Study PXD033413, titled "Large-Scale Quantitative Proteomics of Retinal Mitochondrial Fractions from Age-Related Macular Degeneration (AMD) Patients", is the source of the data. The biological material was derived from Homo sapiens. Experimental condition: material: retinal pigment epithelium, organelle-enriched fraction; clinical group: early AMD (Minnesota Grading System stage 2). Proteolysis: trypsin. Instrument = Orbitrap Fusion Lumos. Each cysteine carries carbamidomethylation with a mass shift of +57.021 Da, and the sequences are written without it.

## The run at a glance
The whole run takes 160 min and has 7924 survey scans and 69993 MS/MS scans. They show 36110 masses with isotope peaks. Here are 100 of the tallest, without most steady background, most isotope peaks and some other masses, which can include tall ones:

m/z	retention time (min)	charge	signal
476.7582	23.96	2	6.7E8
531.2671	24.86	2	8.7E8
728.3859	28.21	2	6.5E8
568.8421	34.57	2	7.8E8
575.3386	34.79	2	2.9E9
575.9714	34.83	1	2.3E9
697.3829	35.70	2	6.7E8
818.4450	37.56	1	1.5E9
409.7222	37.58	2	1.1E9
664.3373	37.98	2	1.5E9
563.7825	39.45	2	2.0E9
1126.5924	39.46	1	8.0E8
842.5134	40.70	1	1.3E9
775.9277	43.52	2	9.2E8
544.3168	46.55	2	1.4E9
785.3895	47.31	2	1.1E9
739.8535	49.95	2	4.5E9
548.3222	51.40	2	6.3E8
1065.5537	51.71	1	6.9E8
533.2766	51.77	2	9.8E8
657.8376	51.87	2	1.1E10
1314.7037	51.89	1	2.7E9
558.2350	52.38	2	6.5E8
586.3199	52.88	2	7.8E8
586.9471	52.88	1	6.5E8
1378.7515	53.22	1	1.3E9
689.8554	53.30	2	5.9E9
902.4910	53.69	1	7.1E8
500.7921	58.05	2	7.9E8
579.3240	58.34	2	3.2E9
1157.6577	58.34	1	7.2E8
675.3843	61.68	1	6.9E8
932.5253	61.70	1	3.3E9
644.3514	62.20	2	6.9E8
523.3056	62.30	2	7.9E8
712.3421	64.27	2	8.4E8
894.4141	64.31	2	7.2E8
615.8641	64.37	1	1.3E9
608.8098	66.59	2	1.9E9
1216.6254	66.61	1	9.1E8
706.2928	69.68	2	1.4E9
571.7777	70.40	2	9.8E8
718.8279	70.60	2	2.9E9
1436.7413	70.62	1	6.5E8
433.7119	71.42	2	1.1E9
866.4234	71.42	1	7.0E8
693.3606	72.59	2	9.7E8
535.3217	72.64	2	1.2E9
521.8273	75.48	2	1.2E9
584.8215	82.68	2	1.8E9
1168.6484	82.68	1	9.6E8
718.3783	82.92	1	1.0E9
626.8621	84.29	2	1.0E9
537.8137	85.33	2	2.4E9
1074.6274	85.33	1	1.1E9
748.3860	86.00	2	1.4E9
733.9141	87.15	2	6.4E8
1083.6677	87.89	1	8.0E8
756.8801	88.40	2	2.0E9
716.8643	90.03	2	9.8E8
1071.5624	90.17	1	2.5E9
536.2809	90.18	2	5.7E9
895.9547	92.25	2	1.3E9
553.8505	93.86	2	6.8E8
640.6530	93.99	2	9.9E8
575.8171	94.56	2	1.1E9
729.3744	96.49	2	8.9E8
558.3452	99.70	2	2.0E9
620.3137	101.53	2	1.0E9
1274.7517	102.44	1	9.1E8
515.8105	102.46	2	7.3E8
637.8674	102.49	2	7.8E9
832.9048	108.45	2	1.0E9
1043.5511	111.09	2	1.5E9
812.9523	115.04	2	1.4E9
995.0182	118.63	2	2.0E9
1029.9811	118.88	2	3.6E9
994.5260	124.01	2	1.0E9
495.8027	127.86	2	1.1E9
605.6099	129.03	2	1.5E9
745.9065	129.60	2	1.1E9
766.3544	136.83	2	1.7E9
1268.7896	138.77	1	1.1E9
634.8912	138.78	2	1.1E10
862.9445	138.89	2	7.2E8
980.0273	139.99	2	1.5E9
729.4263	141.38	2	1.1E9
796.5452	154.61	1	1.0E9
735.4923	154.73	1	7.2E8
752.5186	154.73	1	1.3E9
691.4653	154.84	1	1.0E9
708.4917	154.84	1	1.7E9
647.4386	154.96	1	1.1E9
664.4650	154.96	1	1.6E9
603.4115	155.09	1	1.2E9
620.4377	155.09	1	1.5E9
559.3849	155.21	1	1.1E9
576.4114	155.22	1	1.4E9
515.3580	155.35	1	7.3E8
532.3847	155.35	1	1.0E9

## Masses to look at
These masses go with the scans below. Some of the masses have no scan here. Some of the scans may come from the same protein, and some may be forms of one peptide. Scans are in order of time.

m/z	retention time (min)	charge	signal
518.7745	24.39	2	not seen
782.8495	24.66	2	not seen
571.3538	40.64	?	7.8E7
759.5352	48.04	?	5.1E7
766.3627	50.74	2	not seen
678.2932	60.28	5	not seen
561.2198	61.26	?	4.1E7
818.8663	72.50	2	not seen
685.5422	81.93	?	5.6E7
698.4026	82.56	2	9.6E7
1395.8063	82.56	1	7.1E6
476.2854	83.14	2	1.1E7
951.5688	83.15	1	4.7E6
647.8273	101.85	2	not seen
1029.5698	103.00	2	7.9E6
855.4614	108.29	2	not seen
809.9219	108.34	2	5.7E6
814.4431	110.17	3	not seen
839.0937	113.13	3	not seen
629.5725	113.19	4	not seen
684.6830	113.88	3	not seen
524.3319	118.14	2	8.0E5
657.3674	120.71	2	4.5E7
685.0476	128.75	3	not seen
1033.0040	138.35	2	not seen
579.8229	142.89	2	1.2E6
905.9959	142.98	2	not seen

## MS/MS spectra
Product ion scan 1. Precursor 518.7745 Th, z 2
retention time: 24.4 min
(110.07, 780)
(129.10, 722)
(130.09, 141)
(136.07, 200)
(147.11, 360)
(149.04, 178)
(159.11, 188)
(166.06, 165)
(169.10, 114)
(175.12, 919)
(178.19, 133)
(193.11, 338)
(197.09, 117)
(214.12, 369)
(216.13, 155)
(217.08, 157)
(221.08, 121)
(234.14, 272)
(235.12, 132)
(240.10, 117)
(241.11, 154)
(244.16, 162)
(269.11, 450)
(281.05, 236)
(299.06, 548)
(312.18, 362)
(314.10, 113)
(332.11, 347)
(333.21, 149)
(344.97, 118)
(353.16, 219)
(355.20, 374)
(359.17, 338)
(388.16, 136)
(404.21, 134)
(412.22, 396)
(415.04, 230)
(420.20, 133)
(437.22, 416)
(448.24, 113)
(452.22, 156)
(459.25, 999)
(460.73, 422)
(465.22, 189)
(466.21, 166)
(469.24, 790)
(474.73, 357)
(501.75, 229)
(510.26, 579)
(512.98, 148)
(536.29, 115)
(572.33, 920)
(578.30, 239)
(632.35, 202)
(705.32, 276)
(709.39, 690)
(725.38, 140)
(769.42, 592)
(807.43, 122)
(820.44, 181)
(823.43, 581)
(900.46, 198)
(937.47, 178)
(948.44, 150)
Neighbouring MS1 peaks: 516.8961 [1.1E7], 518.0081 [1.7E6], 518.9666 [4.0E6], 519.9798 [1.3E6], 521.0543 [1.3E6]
Sequences that fit:
1. VNNHLFHR 0.99
From: Phosphatidylinositol 5-phosphate 4-kinase type-2 gamma (PIP4K2C, Q8TBX8)
Labelled peaks:
y3	459.25
y4	572.33
y1	175.12
y7(2+)	469.24
imm(H)	110.07
y5	709.39
y6	823.43
parent-17(2+)	510.26
y7-17(2+)	460.73
y6(2+)	412.22
y5(2+)	355.20
b2	214.12
y2	312.18
b5	578.30
b4	465.22
y7	937.47
b6	725.38
b2-17	197.09

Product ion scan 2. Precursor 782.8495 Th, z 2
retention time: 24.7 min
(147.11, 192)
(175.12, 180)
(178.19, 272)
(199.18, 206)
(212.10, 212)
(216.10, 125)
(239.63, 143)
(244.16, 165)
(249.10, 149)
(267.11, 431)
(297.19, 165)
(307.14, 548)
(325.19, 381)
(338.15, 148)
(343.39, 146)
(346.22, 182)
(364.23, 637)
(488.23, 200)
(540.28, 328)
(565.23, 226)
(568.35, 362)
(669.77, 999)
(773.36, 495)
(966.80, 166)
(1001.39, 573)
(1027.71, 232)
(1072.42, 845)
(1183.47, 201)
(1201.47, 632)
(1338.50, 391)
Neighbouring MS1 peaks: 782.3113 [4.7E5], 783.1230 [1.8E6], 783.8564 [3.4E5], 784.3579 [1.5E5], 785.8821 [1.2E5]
Sequences that fit:
1. IIHEAGYSEEECK 0.99
From: Guanine nucleotide-binding protein G(i) subunit alpha-1 (GNAI1, P63096)
Labelled peaks:
y11(2+)	669.77
y9	1072.42
b3	364.23
y10	1201.47
y8	1001.39
y2	307.14
internal-HE	267.11
y4	565.23
a2	199.18
y1	147.11
b3-18	346.22
internal-HE-18	249.10

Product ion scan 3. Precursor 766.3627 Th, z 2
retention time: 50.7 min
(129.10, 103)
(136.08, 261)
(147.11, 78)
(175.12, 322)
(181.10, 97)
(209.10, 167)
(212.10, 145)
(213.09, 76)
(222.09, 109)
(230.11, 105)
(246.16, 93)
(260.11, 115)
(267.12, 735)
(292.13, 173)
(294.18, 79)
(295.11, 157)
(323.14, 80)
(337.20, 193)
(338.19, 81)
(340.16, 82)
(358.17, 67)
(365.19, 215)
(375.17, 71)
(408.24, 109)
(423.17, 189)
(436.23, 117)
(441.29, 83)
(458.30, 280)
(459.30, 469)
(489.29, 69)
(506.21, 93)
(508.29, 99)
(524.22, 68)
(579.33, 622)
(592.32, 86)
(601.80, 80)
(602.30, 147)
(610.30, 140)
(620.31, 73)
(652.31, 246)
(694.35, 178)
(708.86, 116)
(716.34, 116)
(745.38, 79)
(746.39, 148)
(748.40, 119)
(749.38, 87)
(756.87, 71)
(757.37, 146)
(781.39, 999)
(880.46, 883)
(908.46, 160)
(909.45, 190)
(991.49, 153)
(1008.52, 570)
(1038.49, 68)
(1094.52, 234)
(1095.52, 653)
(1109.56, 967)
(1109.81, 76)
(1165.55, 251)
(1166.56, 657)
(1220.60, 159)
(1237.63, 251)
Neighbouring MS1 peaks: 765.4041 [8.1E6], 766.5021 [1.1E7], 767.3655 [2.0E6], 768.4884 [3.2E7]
Sequences that fit:
1. MYQTQVSDAGLYR 0.99
From: Prostaglandin F2 receptor negative regulator (PTGFRN, Q9P2B2)
Labelled peaks:
y7	781.39
y10	1109.56
y8	880.46
a2	267.12
y5	579.33
y9	1008.52
y1	175.12
imm(Y)	136.08
y11	1237.63
b3	423.17
y6	694.35
internal-YQ	292.13
y11-17	1220.60
b2	295.11
y9-17	991.49
parent-18(2+)	757.37
internal-QT-18	212.10
y11-18(2+)	610.30
internal-QT	230.11
y4	508.29
b4-18	506.21
internal-QTQ-18	340.16
b4	524.22
internal-QTQ	358.17

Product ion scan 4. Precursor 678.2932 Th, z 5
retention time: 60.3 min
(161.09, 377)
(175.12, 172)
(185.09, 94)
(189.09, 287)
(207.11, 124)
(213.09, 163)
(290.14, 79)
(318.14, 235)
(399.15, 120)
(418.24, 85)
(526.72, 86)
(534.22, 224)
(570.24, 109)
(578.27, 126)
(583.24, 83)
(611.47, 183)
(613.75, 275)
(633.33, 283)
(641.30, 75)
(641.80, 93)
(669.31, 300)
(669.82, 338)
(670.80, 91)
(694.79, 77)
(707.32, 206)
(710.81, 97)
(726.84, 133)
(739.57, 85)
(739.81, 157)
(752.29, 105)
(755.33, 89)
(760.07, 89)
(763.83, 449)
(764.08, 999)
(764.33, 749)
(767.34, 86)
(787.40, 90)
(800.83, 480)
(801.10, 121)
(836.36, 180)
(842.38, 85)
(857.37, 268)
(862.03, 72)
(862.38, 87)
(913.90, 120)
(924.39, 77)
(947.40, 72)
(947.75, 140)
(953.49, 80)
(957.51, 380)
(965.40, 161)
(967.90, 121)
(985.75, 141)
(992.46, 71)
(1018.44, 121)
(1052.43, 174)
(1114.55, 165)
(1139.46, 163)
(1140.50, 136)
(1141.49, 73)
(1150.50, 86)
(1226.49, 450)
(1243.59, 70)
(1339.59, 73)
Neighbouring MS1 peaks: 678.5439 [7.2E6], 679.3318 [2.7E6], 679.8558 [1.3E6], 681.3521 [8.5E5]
Sequences that fit:
1. TSFPDADAFHHQVHDDDLLSSSEEECKDR 0.99
From: Emerin (EMD, P50402)
Labelled peaks:
y10	1226.49
a2	161.09
b2	189.09
y10(2+)	613.75
b3-18	318.14
y5	707.32
y6	836.36
y8	1052.43
y1	175.12
y9	1139.46
y7	965.40
y25(3+)	985.75
y12(2+)	726.84
y4	578.27
y16(2+)	967.90
internal-PDAD	399.15
y9(2+)	570.24
y8(2+)	526.72
y3	418.24
y2	290.14
y11	1339.59
y19-17(2+)	1141.49

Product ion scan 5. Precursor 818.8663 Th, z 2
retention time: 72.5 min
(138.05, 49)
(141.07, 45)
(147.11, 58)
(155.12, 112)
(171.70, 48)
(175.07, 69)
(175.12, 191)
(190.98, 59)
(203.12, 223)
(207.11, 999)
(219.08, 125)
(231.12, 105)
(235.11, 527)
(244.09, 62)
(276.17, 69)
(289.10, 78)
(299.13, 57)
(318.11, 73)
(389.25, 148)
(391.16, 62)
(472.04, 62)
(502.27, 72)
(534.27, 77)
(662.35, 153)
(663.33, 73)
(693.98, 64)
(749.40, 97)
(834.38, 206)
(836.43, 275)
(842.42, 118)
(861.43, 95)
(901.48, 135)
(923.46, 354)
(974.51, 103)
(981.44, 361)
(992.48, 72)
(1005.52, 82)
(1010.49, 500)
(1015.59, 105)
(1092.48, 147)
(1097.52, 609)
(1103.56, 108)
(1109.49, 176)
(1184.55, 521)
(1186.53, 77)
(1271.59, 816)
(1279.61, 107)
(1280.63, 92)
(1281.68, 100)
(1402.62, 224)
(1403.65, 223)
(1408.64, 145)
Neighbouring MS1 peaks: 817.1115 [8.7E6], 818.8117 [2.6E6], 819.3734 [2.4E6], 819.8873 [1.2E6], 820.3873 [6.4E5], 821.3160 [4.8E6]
Sequences that fit:
1. SFMSSSSSSSSWLTR 0.99
From: Emerin (EMD, P50402)
Labelled peaks:
a2	207.11
y12	1271.59
y10	1097.52
b2	235.11
y11	1184.55
y9	1010.49
y8	923.46
y7	836.43
y13	1402.62
y1	175.12
y5	662.35
y3	389.25
internal-MS	219.08
y6	749.40
y9-18	992.48
y2	276.17
internal-SS	175.07

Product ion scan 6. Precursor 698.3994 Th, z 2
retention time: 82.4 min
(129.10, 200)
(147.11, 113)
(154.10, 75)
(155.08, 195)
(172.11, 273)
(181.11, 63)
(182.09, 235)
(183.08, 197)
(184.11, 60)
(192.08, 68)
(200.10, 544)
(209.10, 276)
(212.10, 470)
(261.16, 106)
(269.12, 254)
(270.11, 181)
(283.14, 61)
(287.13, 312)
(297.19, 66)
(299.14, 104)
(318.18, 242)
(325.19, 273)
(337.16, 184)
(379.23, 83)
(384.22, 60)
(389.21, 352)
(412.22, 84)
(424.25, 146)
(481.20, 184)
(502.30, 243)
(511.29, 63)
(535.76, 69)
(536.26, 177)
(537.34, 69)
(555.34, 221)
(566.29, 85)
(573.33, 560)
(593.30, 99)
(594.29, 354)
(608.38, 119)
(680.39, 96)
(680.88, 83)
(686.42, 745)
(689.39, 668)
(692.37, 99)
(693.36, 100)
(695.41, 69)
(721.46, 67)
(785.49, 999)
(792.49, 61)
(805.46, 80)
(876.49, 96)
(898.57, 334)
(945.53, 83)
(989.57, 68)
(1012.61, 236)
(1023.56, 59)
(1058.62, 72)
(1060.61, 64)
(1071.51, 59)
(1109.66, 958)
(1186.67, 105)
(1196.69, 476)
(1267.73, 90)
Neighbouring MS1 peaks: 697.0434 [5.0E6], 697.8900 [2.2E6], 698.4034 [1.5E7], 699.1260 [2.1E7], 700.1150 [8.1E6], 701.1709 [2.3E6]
Sequences that fit:
1. QASPNIVIALAGNK 0.99
From: Ras-related protein Rab-5C (RAB5C, P51148)
Labelled peaks:
y8	785.49
y11	1109.66
y7	686.42
parent-18(2+)	689.39
y6	573.33
b2	200.10
y12	1196.69
internal-PN	212.10
b6-17	594.29
y4	389.21
y9	898.57
b3	287.13
internal-PNI	325.19
a2	172.11
b3-18	269.12
y5	502.30
y3	318.18
y10	1012.61
b2-18	182.09
y11(2+)	555.34
y1-18	129.10
b2-17	183.08
b5-17	481.20
b3-17	270.11
internal-PNIV	424.25
internal-PNIVIA	608.38
y1	147.11
y2	261.16
internal-SPN	299.14
b7-17	693.36
b6-18	593.30
b7-18	692.37
b9-18	876.49
y13	1267.73
internal-SPNI	412.22
b8-18	805.46
internal-PNIVI	537.34
b10-18	989.57
b11-18	1060.61
internal-PN-28	184.11

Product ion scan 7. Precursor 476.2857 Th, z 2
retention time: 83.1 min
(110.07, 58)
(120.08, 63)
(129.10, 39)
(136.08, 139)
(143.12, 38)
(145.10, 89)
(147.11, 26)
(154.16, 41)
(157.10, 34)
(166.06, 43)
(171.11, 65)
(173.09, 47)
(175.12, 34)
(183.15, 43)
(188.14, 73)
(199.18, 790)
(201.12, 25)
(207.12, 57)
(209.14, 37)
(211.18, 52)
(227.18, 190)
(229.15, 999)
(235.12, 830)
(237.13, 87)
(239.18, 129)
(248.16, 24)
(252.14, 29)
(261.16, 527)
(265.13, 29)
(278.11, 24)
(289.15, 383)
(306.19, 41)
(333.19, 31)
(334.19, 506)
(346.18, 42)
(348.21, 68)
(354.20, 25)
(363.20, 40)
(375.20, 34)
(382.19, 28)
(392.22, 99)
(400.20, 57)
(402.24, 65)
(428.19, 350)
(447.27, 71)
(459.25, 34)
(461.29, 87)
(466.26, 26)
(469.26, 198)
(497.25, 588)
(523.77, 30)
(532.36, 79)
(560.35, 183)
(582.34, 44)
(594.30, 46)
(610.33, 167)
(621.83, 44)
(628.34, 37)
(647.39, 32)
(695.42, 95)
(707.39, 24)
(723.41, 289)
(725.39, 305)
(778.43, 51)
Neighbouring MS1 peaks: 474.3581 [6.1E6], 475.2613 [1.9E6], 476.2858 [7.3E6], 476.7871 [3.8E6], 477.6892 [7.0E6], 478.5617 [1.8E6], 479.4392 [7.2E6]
Sequences that fit:
1. ILPHVYPI 0.95
From: Long-chain fatty acid transport protein 1 (SLC27A1, Q6PCB7)
Labelled peaks:
y2	229.15
a2	199.18
internal-PHVY	497.25
internal-PHV	334.19
y6	725.39
b6	723.41
b2	227.18
b5	560.35
imm(Y)	136.08
y3	392.22
a6	695.42
b4	461.29
a5	532.36
internal-LPHV	447.27
imm(H)	110.07
internal-HVY	400.20
internal-PHVYP	594.30
y6(2+)	363.20
y5	628.34

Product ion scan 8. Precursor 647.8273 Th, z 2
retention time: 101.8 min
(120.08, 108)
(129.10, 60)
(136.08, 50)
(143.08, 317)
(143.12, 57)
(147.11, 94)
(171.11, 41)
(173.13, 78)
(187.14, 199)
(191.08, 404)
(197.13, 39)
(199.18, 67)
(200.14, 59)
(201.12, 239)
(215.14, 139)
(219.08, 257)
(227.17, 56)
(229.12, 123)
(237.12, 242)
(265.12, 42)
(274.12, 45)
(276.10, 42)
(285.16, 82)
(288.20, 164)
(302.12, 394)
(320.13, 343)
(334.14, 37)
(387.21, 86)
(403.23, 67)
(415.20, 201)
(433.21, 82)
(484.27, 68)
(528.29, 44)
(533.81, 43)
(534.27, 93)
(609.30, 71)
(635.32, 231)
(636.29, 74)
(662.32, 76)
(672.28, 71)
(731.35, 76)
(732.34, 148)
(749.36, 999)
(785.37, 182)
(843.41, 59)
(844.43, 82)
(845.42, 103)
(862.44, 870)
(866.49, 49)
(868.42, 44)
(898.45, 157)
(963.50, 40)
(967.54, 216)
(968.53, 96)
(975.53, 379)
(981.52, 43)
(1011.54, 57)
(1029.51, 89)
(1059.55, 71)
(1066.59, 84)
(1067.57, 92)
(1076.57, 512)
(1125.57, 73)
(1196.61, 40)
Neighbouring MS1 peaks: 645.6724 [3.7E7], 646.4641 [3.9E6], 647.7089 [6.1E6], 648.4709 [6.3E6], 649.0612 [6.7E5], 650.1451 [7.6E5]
Sequences that fit:
1. SMTLLNTMDRI 0.99
From: 2-oxoisovalerate dehydrogenase subunit alpha, mitochondrial (BCKDHA, P12694)
Labelled peaks:
y6	749.36
y7	862.44
y9	1076.57
a2	191.08
b3-18	302.12
y8	975.53
b3	320.13
b2	219.08
y5	635.32
b4-18	415.20
internal-TL-28	187.14
y2	288.20
y6-17	732.34
internal-TL	215.14
y7-17	845.42
y4	534.27
b4	433.21
y7-18	844.43
y6-18	731.35
y9-17	1059.55
y3	403.23
internal-LL-28	199.18
internal-LL	227.17
b5-18	528.29
internal-TL-18	197.13

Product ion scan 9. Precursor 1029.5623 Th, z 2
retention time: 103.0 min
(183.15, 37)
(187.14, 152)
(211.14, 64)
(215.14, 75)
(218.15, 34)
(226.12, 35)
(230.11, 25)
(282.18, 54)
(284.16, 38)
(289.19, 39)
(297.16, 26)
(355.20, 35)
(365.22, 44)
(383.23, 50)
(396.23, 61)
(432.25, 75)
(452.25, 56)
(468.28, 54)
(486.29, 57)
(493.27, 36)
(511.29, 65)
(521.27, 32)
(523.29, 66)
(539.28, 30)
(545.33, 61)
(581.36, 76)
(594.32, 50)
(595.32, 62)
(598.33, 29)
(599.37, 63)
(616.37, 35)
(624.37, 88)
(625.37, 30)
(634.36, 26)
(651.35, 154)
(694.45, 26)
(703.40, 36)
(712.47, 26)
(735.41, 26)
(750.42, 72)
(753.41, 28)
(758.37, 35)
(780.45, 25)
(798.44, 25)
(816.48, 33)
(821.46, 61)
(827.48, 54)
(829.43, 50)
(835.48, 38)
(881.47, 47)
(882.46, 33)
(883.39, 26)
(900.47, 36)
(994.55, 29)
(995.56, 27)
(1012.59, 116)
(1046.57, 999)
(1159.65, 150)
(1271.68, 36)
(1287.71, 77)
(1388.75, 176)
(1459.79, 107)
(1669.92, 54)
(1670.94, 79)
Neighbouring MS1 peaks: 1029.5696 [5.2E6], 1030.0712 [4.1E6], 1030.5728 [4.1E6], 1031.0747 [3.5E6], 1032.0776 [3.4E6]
Sequences that fit:
1. TISSPLATQIPQAVGAAYAAK 0.99
From: 2-oxoisovalerate dehydrogenase subunit alpha, mitochondrial (BCKDHA, P12694)
Labelled peaks:
y11	1046.57
y14	1388.75
y7	651.35
a2	187.14
y12	1159.65
y15	1459.79
internal-PLATQI	624.37
y17+i	1670.94
y13	1287.71
b2	215.14
y8	750.42
y5	523.29
internal-PLATQ	511.29
internal-PL	211.14
y9	821.46
internal-PQAV	396.23
y4	452.25
y17	1669.92
internal-PLA	282.18
y6	594.32
internal-PLAT	383.23
b9-18	881.47
y3	289.19
y17(2+)	835.48
b3-18	284.16
internal-PL-28	183.15
internal-PQ	226.12
y2	218.15
b9-17	882.46
b10-18	994.55
b8-18	753.41
internal-PQA	297.16
internal-TQ	230.11

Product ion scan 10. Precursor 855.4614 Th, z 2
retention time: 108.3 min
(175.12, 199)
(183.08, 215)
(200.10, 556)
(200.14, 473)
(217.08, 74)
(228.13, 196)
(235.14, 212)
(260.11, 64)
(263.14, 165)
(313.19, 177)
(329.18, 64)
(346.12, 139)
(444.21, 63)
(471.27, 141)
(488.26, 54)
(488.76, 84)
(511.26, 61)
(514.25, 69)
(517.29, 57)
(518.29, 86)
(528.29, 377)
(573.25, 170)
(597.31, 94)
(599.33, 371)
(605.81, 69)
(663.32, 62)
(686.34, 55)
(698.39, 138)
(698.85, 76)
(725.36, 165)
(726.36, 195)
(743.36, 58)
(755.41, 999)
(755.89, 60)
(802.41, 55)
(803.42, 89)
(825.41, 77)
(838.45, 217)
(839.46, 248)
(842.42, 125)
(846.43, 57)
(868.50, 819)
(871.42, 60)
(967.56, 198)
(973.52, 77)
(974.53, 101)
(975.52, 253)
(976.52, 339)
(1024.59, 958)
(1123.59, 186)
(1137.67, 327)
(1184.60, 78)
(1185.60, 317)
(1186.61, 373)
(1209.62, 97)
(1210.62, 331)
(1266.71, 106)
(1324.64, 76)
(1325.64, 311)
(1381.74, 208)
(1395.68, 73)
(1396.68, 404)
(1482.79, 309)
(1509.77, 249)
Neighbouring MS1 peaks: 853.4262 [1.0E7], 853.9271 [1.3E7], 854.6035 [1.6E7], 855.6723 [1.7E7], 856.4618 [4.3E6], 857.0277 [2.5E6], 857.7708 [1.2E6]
Sequences that fit:
1. NITDELGVLGVAGPQAR 0.99
From: Dimethylglycine dehydrogenase, mitochondrial (DMGDH, Q9UI17)
Labelled peaks:
y8	755.41
y11	1024.59
y9	868.50
internal-QA	200.10
a2	200.14
y5	528.29
y6	599.33
y12	1137.67
y15	1482.79
y14	1381.74
y1	175.12
y10	967.56
b2	228.13
b5	573.25
y4	471.27
internal-TDE	346.12
y7	698.39
b8	842.42
y13	1266.71
b8-17	825.41
internal-TD	217.08
b3	329.18
b4	444.21
y5-17	511.26
b7	743.36
b6	686.34

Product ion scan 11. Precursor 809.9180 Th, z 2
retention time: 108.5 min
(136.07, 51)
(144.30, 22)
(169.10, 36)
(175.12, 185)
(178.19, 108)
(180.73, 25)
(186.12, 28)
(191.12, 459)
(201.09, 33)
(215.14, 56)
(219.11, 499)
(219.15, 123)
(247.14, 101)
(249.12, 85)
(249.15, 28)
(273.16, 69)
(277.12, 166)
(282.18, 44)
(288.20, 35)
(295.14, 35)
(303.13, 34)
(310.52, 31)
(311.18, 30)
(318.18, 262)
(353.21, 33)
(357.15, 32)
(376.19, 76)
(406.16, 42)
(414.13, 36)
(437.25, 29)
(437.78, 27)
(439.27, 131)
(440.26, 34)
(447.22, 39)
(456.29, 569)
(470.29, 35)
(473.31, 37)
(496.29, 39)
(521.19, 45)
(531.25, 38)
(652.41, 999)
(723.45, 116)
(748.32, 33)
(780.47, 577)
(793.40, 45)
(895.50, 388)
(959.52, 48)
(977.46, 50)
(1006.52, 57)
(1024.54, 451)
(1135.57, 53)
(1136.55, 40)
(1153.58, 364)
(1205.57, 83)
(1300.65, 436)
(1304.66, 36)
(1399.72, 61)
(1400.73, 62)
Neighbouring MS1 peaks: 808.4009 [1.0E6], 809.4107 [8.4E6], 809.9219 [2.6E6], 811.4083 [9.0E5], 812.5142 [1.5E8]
Sequences that fit: no confident match

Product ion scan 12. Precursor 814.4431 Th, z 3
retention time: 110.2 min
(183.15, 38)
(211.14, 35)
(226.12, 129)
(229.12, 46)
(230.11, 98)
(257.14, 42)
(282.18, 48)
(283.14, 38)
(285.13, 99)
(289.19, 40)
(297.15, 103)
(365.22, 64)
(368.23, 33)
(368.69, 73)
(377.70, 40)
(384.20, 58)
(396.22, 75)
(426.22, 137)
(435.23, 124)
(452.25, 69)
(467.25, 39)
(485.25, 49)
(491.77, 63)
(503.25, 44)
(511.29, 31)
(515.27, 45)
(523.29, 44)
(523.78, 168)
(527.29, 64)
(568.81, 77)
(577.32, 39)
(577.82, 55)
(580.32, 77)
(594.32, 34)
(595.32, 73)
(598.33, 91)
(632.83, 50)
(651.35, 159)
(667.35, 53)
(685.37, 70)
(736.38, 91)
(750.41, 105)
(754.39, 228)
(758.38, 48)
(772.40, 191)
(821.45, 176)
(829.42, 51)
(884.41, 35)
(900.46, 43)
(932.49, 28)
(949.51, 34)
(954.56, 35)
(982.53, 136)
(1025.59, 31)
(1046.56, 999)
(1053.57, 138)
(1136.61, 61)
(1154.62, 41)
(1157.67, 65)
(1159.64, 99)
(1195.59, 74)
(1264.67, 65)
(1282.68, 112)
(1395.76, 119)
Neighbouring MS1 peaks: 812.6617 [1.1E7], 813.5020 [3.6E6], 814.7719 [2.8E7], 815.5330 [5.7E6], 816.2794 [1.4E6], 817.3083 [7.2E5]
Compared with scan 9, this peptide measures about 383.20 Da heavier. Recurring here: that scan's y4, y5, y6, y7, y8, y9, y11 and y12. Shifted by that mass: scan 9's b2 to 598.33 (b5 here).
Sequences that fit:
1. HFVTISSPLATQIPQAVGAAYAAK 0.99
From: 2-oxoisovalerate dehydrogenase subunit alpha, mitochondrial (BCKDHA, P12694)
Labelled peaks:
y11	1046.56
b7-18	754.39
b7	772.40
y9	821.45
y11(2+)	523.78
y7	651.35
b10	1053.57
b8-18(2+)	426.22
b9	982.53
internal-PQ	226.12
b8(2+)	435.23
b13	1395.76
b12	1282.68
y8	750.41
internal-PQA	297.15
y12	1159.64
b2	285.13
internal-TQ	230.11
b5	598.33
y12(2+)	580.32
b11-18(2+)	568.81
internal-PQAV	396.22
b6	685.37
y4	452.25
b12-18	1264.67
b10(2+)	527.29
b9(2+)	491.77
b11-18	1136.61
b3	384.20
b11(2+)	577.82
b6-18	667.35
b12-18(2+)	632.83
b4	485.25
internal-PLA	282.18
y11-17(2+)	515.27
y5	523.29
a2	257.14
b11	1154.62
y3	289.19
b7-18(2+)	377.70
internal-PL-28	183.15
internal-PL	211.14
y6	594.32
y10	949.51
internal-PLATQ	511.29
y10-17	932.49

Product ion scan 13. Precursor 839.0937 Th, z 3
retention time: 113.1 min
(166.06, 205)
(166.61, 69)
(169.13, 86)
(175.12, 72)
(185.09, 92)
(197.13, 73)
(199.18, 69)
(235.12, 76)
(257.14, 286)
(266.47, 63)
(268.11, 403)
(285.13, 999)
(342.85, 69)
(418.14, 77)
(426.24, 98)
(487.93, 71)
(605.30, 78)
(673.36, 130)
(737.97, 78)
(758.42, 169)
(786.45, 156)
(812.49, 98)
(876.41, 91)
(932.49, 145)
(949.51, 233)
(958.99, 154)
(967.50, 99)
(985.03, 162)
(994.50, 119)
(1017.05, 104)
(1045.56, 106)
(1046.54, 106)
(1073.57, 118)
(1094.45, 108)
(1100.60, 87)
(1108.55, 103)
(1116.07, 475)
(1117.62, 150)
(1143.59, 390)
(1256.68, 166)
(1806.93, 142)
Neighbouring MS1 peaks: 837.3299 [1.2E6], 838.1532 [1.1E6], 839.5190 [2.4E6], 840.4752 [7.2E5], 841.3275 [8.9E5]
Sequences that fit:
1. FHPSIQSFTDVIGHYISGERPK 0.90
From: Mitochondrial ubiquitin ligase activator of NFKB 1 (MUL1, Q969V5)
Labelled peaks:
b2	285.13
y20(2+)	1116.07
y10	1143.59
a2	257.14
y8	949.51
y11	1256.68
y7	786.45
y17-17(2+)	958.99
y8-17	932.49
y6	673.36
y17(2+)	967.50
internal-PSIQ	426.24
internal-PS	185.09
b4(2+)	235.12

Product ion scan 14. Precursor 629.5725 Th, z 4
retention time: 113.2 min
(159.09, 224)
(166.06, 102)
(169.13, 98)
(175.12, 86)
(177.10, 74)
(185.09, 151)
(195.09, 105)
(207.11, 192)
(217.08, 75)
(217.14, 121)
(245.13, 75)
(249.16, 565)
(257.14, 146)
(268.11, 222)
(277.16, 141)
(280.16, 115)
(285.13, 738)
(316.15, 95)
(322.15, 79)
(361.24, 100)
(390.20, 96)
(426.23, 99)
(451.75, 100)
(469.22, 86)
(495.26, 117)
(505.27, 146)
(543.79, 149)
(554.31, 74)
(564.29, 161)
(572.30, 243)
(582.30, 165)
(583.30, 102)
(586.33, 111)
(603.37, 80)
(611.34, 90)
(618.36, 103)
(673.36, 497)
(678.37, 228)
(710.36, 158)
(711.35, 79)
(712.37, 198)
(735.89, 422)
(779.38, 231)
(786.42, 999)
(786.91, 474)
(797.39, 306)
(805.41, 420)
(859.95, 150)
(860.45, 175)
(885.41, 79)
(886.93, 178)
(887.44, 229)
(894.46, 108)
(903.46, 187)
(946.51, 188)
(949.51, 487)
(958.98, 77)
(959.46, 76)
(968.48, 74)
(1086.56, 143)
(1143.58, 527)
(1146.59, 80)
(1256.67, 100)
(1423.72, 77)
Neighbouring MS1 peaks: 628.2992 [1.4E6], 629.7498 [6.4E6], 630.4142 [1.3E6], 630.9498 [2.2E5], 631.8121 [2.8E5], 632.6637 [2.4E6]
Same neutral mass as scan 13, in a different charge state and at about the same time. The peaks in common include scan 13's b2, y6, y8, y10 and y11.
Sequences that fit:
1. FHPSIQSFTDVIGHYISGERPK 0.99
From: Mitochondrial ubiquitin ligase activator of NFKB 1 (MUL1, Q969V5)
Labelled peaks:
b2	285.13
y10	1143.58
y6	673.36
y8	949.51
y13(2+)	735.89
b7	797.39
y10(2+)	572.30
b7-18	779.38
y12(2+)	678.37
y16(2+)	903.46
y15(2+)+i	860.45
b5	582.30
b5-18	564.29
b6	710.36
internal-PS	185.09
y15(2+)	859.95
y9(2+)	543.79
a2	257.14
y9	1086.56
y5	586.33
y16-18(2+)	894.46
internal-GH	195.09
y11	1256.67
internal-PSIQ	426.23
b7-18(2+)	390.20
internal-TDV	316.15
b4	469.22
y17-17(2+)	958.98
internal-TD	217.08
Probably co-isolated: IYWSDFKEDVIETIK, charge 3, m/z 629.32; its peaks: b2 277.16, y3 361.24, y5 603.37, y8 946.51, y12 1423.72

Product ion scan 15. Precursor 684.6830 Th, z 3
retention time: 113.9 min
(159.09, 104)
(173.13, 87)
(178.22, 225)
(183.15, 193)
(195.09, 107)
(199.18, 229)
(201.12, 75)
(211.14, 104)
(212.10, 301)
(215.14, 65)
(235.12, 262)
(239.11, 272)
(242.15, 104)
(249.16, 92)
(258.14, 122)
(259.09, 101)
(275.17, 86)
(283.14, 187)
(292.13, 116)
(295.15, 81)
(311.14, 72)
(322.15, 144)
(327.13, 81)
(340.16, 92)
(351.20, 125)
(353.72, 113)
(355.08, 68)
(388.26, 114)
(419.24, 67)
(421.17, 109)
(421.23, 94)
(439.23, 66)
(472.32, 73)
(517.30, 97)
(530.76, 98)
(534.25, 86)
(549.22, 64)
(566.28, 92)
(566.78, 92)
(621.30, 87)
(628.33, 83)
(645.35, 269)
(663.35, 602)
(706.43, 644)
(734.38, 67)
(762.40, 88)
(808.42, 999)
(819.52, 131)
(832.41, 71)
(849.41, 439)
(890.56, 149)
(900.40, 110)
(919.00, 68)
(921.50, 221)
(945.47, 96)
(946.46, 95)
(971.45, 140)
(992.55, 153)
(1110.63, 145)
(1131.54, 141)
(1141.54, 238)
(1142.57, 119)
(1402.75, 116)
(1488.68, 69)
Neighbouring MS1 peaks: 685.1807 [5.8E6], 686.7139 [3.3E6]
Sequences that fit:
1. ADPHSLLDPNAIYQELQK 0.99
From: Long-chain fatty acid transport protein 1 (SLC27A1, Q6PCB7)
Labelled peaks:
y6	808.42
internal-PHSLLD	663.35
b8	849.41
y5	645.35
y7	921.50
internal-PNA	283.14
y8	992.55
internal-PHS	322.15
b11	1131.54
y2-17	258.14
y3	388.26
internal-YQE	421.17
b10(2+)	530.76
y4	517.30
b9	946.46
b11(2+)	566.28
b6	621.30
y2	275.17
y5-17	628.33
internal-DPN	327.13
b7	734.38

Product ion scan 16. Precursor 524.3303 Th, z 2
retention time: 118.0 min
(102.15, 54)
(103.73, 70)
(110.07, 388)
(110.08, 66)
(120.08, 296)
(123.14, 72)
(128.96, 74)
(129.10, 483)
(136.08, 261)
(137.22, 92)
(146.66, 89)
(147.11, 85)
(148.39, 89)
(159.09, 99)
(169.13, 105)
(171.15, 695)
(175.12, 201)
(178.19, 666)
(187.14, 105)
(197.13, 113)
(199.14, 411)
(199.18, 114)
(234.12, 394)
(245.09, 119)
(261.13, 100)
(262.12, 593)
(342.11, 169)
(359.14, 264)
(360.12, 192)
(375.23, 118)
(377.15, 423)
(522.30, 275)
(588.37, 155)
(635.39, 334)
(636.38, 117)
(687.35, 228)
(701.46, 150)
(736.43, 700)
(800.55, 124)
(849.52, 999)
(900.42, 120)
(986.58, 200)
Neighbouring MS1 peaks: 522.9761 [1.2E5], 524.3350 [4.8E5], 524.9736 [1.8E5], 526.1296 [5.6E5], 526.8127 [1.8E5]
Sequences that fit:
1. VVITLFSIR 0.99
From: Blood group Rh(D) polypeptide (RHD, Q02161) (or a close relative)
Labelled peaks:
y7	849.52
y6	736.43
a2	171.15
b2	199.14
y5	635.39
imm(F)	120.08
y4	522.30
y1	175.12
y3	375.23

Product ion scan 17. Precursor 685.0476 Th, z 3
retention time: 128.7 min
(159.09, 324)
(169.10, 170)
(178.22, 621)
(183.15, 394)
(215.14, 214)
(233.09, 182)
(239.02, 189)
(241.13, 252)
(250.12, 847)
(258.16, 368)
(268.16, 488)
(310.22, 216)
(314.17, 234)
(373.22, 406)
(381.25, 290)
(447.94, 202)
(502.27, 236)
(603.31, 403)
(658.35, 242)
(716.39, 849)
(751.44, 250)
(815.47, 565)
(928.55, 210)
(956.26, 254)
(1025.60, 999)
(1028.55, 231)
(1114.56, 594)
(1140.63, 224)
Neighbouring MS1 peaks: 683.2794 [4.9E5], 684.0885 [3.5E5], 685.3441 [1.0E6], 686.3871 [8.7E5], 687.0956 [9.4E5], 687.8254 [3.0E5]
Sequences that fit:
1. NYPAVIIQEPLVLTEPTR 0.90
From: Dimethylglycine dehydrogenase, mitochondrial (DMGDH, Q9UI17)
Labelled peaks:
y9	1025.60
y6	716.39
a2	250.12
y7	815.47
internal-PAV	268.16
y3	373.22
y5	603.31
y2-18	258.16
internal-PAVI	381.25
b6	658.35
y4	502.27
b9	1028.55
internal-LT	215.14
y8	928.55
internal-PA	169.10

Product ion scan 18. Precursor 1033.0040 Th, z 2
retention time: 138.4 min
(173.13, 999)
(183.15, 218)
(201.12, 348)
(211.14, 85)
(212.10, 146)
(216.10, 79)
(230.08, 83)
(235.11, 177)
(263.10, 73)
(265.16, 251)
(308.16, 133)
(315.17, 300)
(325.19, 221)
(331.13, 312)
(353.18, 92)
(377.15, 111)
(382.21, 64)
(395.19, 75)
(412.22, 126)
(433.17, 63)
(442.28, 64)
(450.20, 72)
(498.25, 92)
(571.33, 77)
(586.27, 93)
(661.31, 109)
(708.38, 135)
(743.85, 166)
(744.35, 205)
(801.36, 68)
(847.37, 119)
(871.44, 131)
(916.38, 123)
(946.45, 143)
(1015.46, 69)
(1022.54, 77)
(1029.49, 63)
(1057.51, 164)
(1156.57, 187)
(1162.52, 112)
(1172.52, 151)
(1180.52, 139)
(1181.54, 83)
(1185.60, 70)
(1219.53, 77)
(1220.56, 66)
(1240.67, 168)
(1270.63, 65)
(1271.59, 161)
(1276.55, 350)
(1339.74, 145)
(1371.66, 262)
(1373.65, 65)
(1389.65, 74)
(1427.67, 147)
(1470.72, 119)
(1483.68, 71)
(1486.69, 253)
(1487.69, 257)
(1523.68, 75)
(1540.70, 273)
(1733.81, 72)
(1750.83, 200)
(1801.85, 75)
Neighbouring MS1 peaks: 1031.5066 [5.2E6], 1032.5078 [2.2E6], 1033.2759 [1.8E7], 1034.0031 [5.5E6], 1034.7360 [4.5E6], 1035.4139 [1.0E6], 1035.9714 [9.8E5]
Sequences that fit:
1. SINPLGGFVHYGEVTNDFV 0.99
From: Large ribosomal subunit protein uL3 (RPL3, P39023)
Labelled peaks:
a2	173.13
b2	201.12
internal-TND	331.13
b3	315.17
y14	1540.70
b13	1371.66
y2	265.16
internal-INP	325.19
y16	1750.83
y10	1180.52
b4	412.22
b14	1470.72
y10-18	1162.52
internal-NDF	377.15
internal-PLGGFV	571.33
b10	1022.54
y14-17	1523.68
b4-17	395.19
y16-17	1733.81
y13	1483.68
b11	1185.60
internal-NPLG	382.21

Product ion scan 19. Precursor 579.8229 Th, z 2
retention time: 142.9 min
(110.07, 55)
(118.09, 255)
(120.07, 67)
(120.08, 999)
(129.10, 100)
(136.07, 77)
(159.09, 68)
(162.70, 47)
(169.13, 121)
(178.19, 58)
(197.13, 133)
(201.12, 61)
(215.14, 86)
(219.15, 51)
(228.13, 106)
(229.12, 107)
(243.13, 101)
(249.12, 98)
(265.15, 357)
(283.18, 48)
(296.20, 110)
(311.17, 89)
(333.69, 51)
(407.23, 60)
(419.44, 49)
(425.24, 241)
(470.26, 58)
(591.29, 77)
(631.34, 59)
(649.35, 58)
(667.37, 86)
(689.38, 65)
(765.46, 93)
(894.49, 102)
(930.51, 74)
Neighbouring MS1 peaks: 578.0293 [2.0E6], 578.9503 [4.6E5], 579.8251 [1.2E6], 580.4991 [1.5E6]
Sequences that fit:
1. ELLNPVVEFV 0.99
From: DNA-dependent protein kinase catalytic subunit (PRKDC, P78527)
Labelled peaks:
imm(F)	120.08
y2	265.15
y1	118.09
internal-PVVE	425.24
internal-PV	197.13
internal-PV-28	169.13
internal-PVV	296.20
internal-VE	229.12
internal-LN	228.13
b8	894.49
b2	243.13
b7	765.46
internal-NPV	311.17
a2	215.14
y6	689.38
internal-VE-28	201.12
b6-17	649.35
b4	470.26

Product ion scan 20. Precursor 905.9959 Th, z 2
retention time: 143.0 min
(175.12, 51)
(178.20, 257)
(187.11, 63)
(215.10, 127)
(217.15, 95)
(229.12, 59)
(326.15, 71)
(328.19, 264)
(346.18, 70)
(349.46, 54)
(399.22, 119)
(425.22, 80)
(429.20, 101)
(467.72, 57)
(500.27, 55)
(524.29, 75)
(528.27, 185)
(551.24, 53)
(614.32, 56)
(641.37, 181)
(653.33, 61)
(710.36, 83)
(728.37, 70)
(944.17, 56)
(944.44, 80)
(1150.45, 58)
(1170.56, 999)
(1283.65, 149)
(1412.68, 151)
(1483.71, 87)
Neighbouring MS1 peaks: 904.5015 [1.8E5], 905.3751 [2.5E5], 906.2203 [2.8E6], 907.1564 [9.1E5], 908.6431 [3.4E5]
Sequences that fit:
1. EVVEAVTIVETPPMVVV 0.90
From: Large ribosomal subunit protein uL3 (RPL3, P39023)
Labelled peaks:
b3	328.19
b5	528.27
y6	641.37
internal-VVEA	399.22
y2	217.15
b7-18	710.36
internal-PPMV	425.22
internal-PPMVV	524.29
internal-PPM	326.15
b2	229.12
a5	500.27

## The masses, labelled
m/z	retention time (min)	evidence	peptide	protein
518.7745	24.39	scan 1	VNNHLFHR	PIP4K2C
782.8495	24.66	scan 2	IIHEAGYSEEECK	GNAI1
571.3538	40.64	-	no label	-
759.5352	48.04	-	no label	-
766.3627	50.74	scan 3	MYQTQVSDAGLYR	PTGFRN
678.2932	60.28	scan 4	TSFPDADAFHHQVHDDDLLSSSEEECKDR	EMD
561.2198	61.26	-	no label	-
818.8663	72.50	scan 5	SFMSSSSSSSSWLTR	EMD
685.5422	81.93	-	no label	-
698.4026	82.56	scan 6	QASPNIVIALAGNK	RAB5C
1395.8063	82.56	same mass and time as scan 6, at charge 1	QASPNIVIALAGNK	RAB5C
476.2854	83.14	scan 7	ILPHVYPI	SLC27A1
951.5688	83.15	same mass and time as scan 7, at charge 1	ILPHVYPI	SLC27A1
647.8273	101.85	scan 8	SMTLLNTMDRI	BCKDHA
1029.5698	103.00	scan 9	TISSPLATQIPQAVGAAYAAK	BCKDHA
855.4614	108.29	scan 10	NITDELGVLGVAGPQAR	DMGDH
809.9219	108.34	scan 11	no label	-
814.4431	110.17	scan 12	HFVTISSPLATQIPQAVGAAYAAK	BCKDHA
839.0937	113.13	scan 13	FHPSIQSFTDVIGHYISGERPK	MUL1
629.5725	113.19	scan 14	FHPSIQSFTDVIGHYISGERPK	MUL1
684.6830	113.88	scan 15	ADPHSLLDPNAIYQELQK	SLC27A1
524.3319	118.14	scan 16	VVITLFSIR	RHD (or a close relative)
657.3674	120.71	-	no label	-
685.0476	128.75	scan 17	NYPAVIIQEPLVLTEPTR	DMGDH
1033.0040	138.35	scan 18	SINPLGGFVHYGEVTNDFV	RPL3
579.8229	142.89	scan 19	ELLNPVVEFV	PRKDC
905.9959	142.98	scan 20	EVVEAVTIVETPPMVVV	RPL3

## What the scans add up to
- Scans 4 and 5: 2 peptides of Emerin (EMD, P50402). These scans cover residues 122-150 and 189-203 of its 254 residues.
- Scans 7 and 15: 2 peptides of Long-chain fatty acid transport protein 1 (SLC27A1, Q6PCB7). These scans cover residues 412-419 and 557-574 of its 646 residues.
- Scans 8, 9 and 12: 3 peptides of 2-oxoisovalerate dehydrogenase subunit alpha, mitochondrial (BCKDHA, P12694). These scans cover residues 108-118 and 201-224 of its 445 residues.
- Scans 10 and 17: 2 peptides of Dimethylglycine dehydrogenase, mitochondrial (DMGDH, Q9UI17). These scans cover residues 622-638 and 837-854 of its 866 residues.
- Scans 18 and 20: 2 peptides of Large ribosomal subunit protein uL3 (RPL3, P39023). These scans cover residues 71-87 and 313-331 of its 403 residues.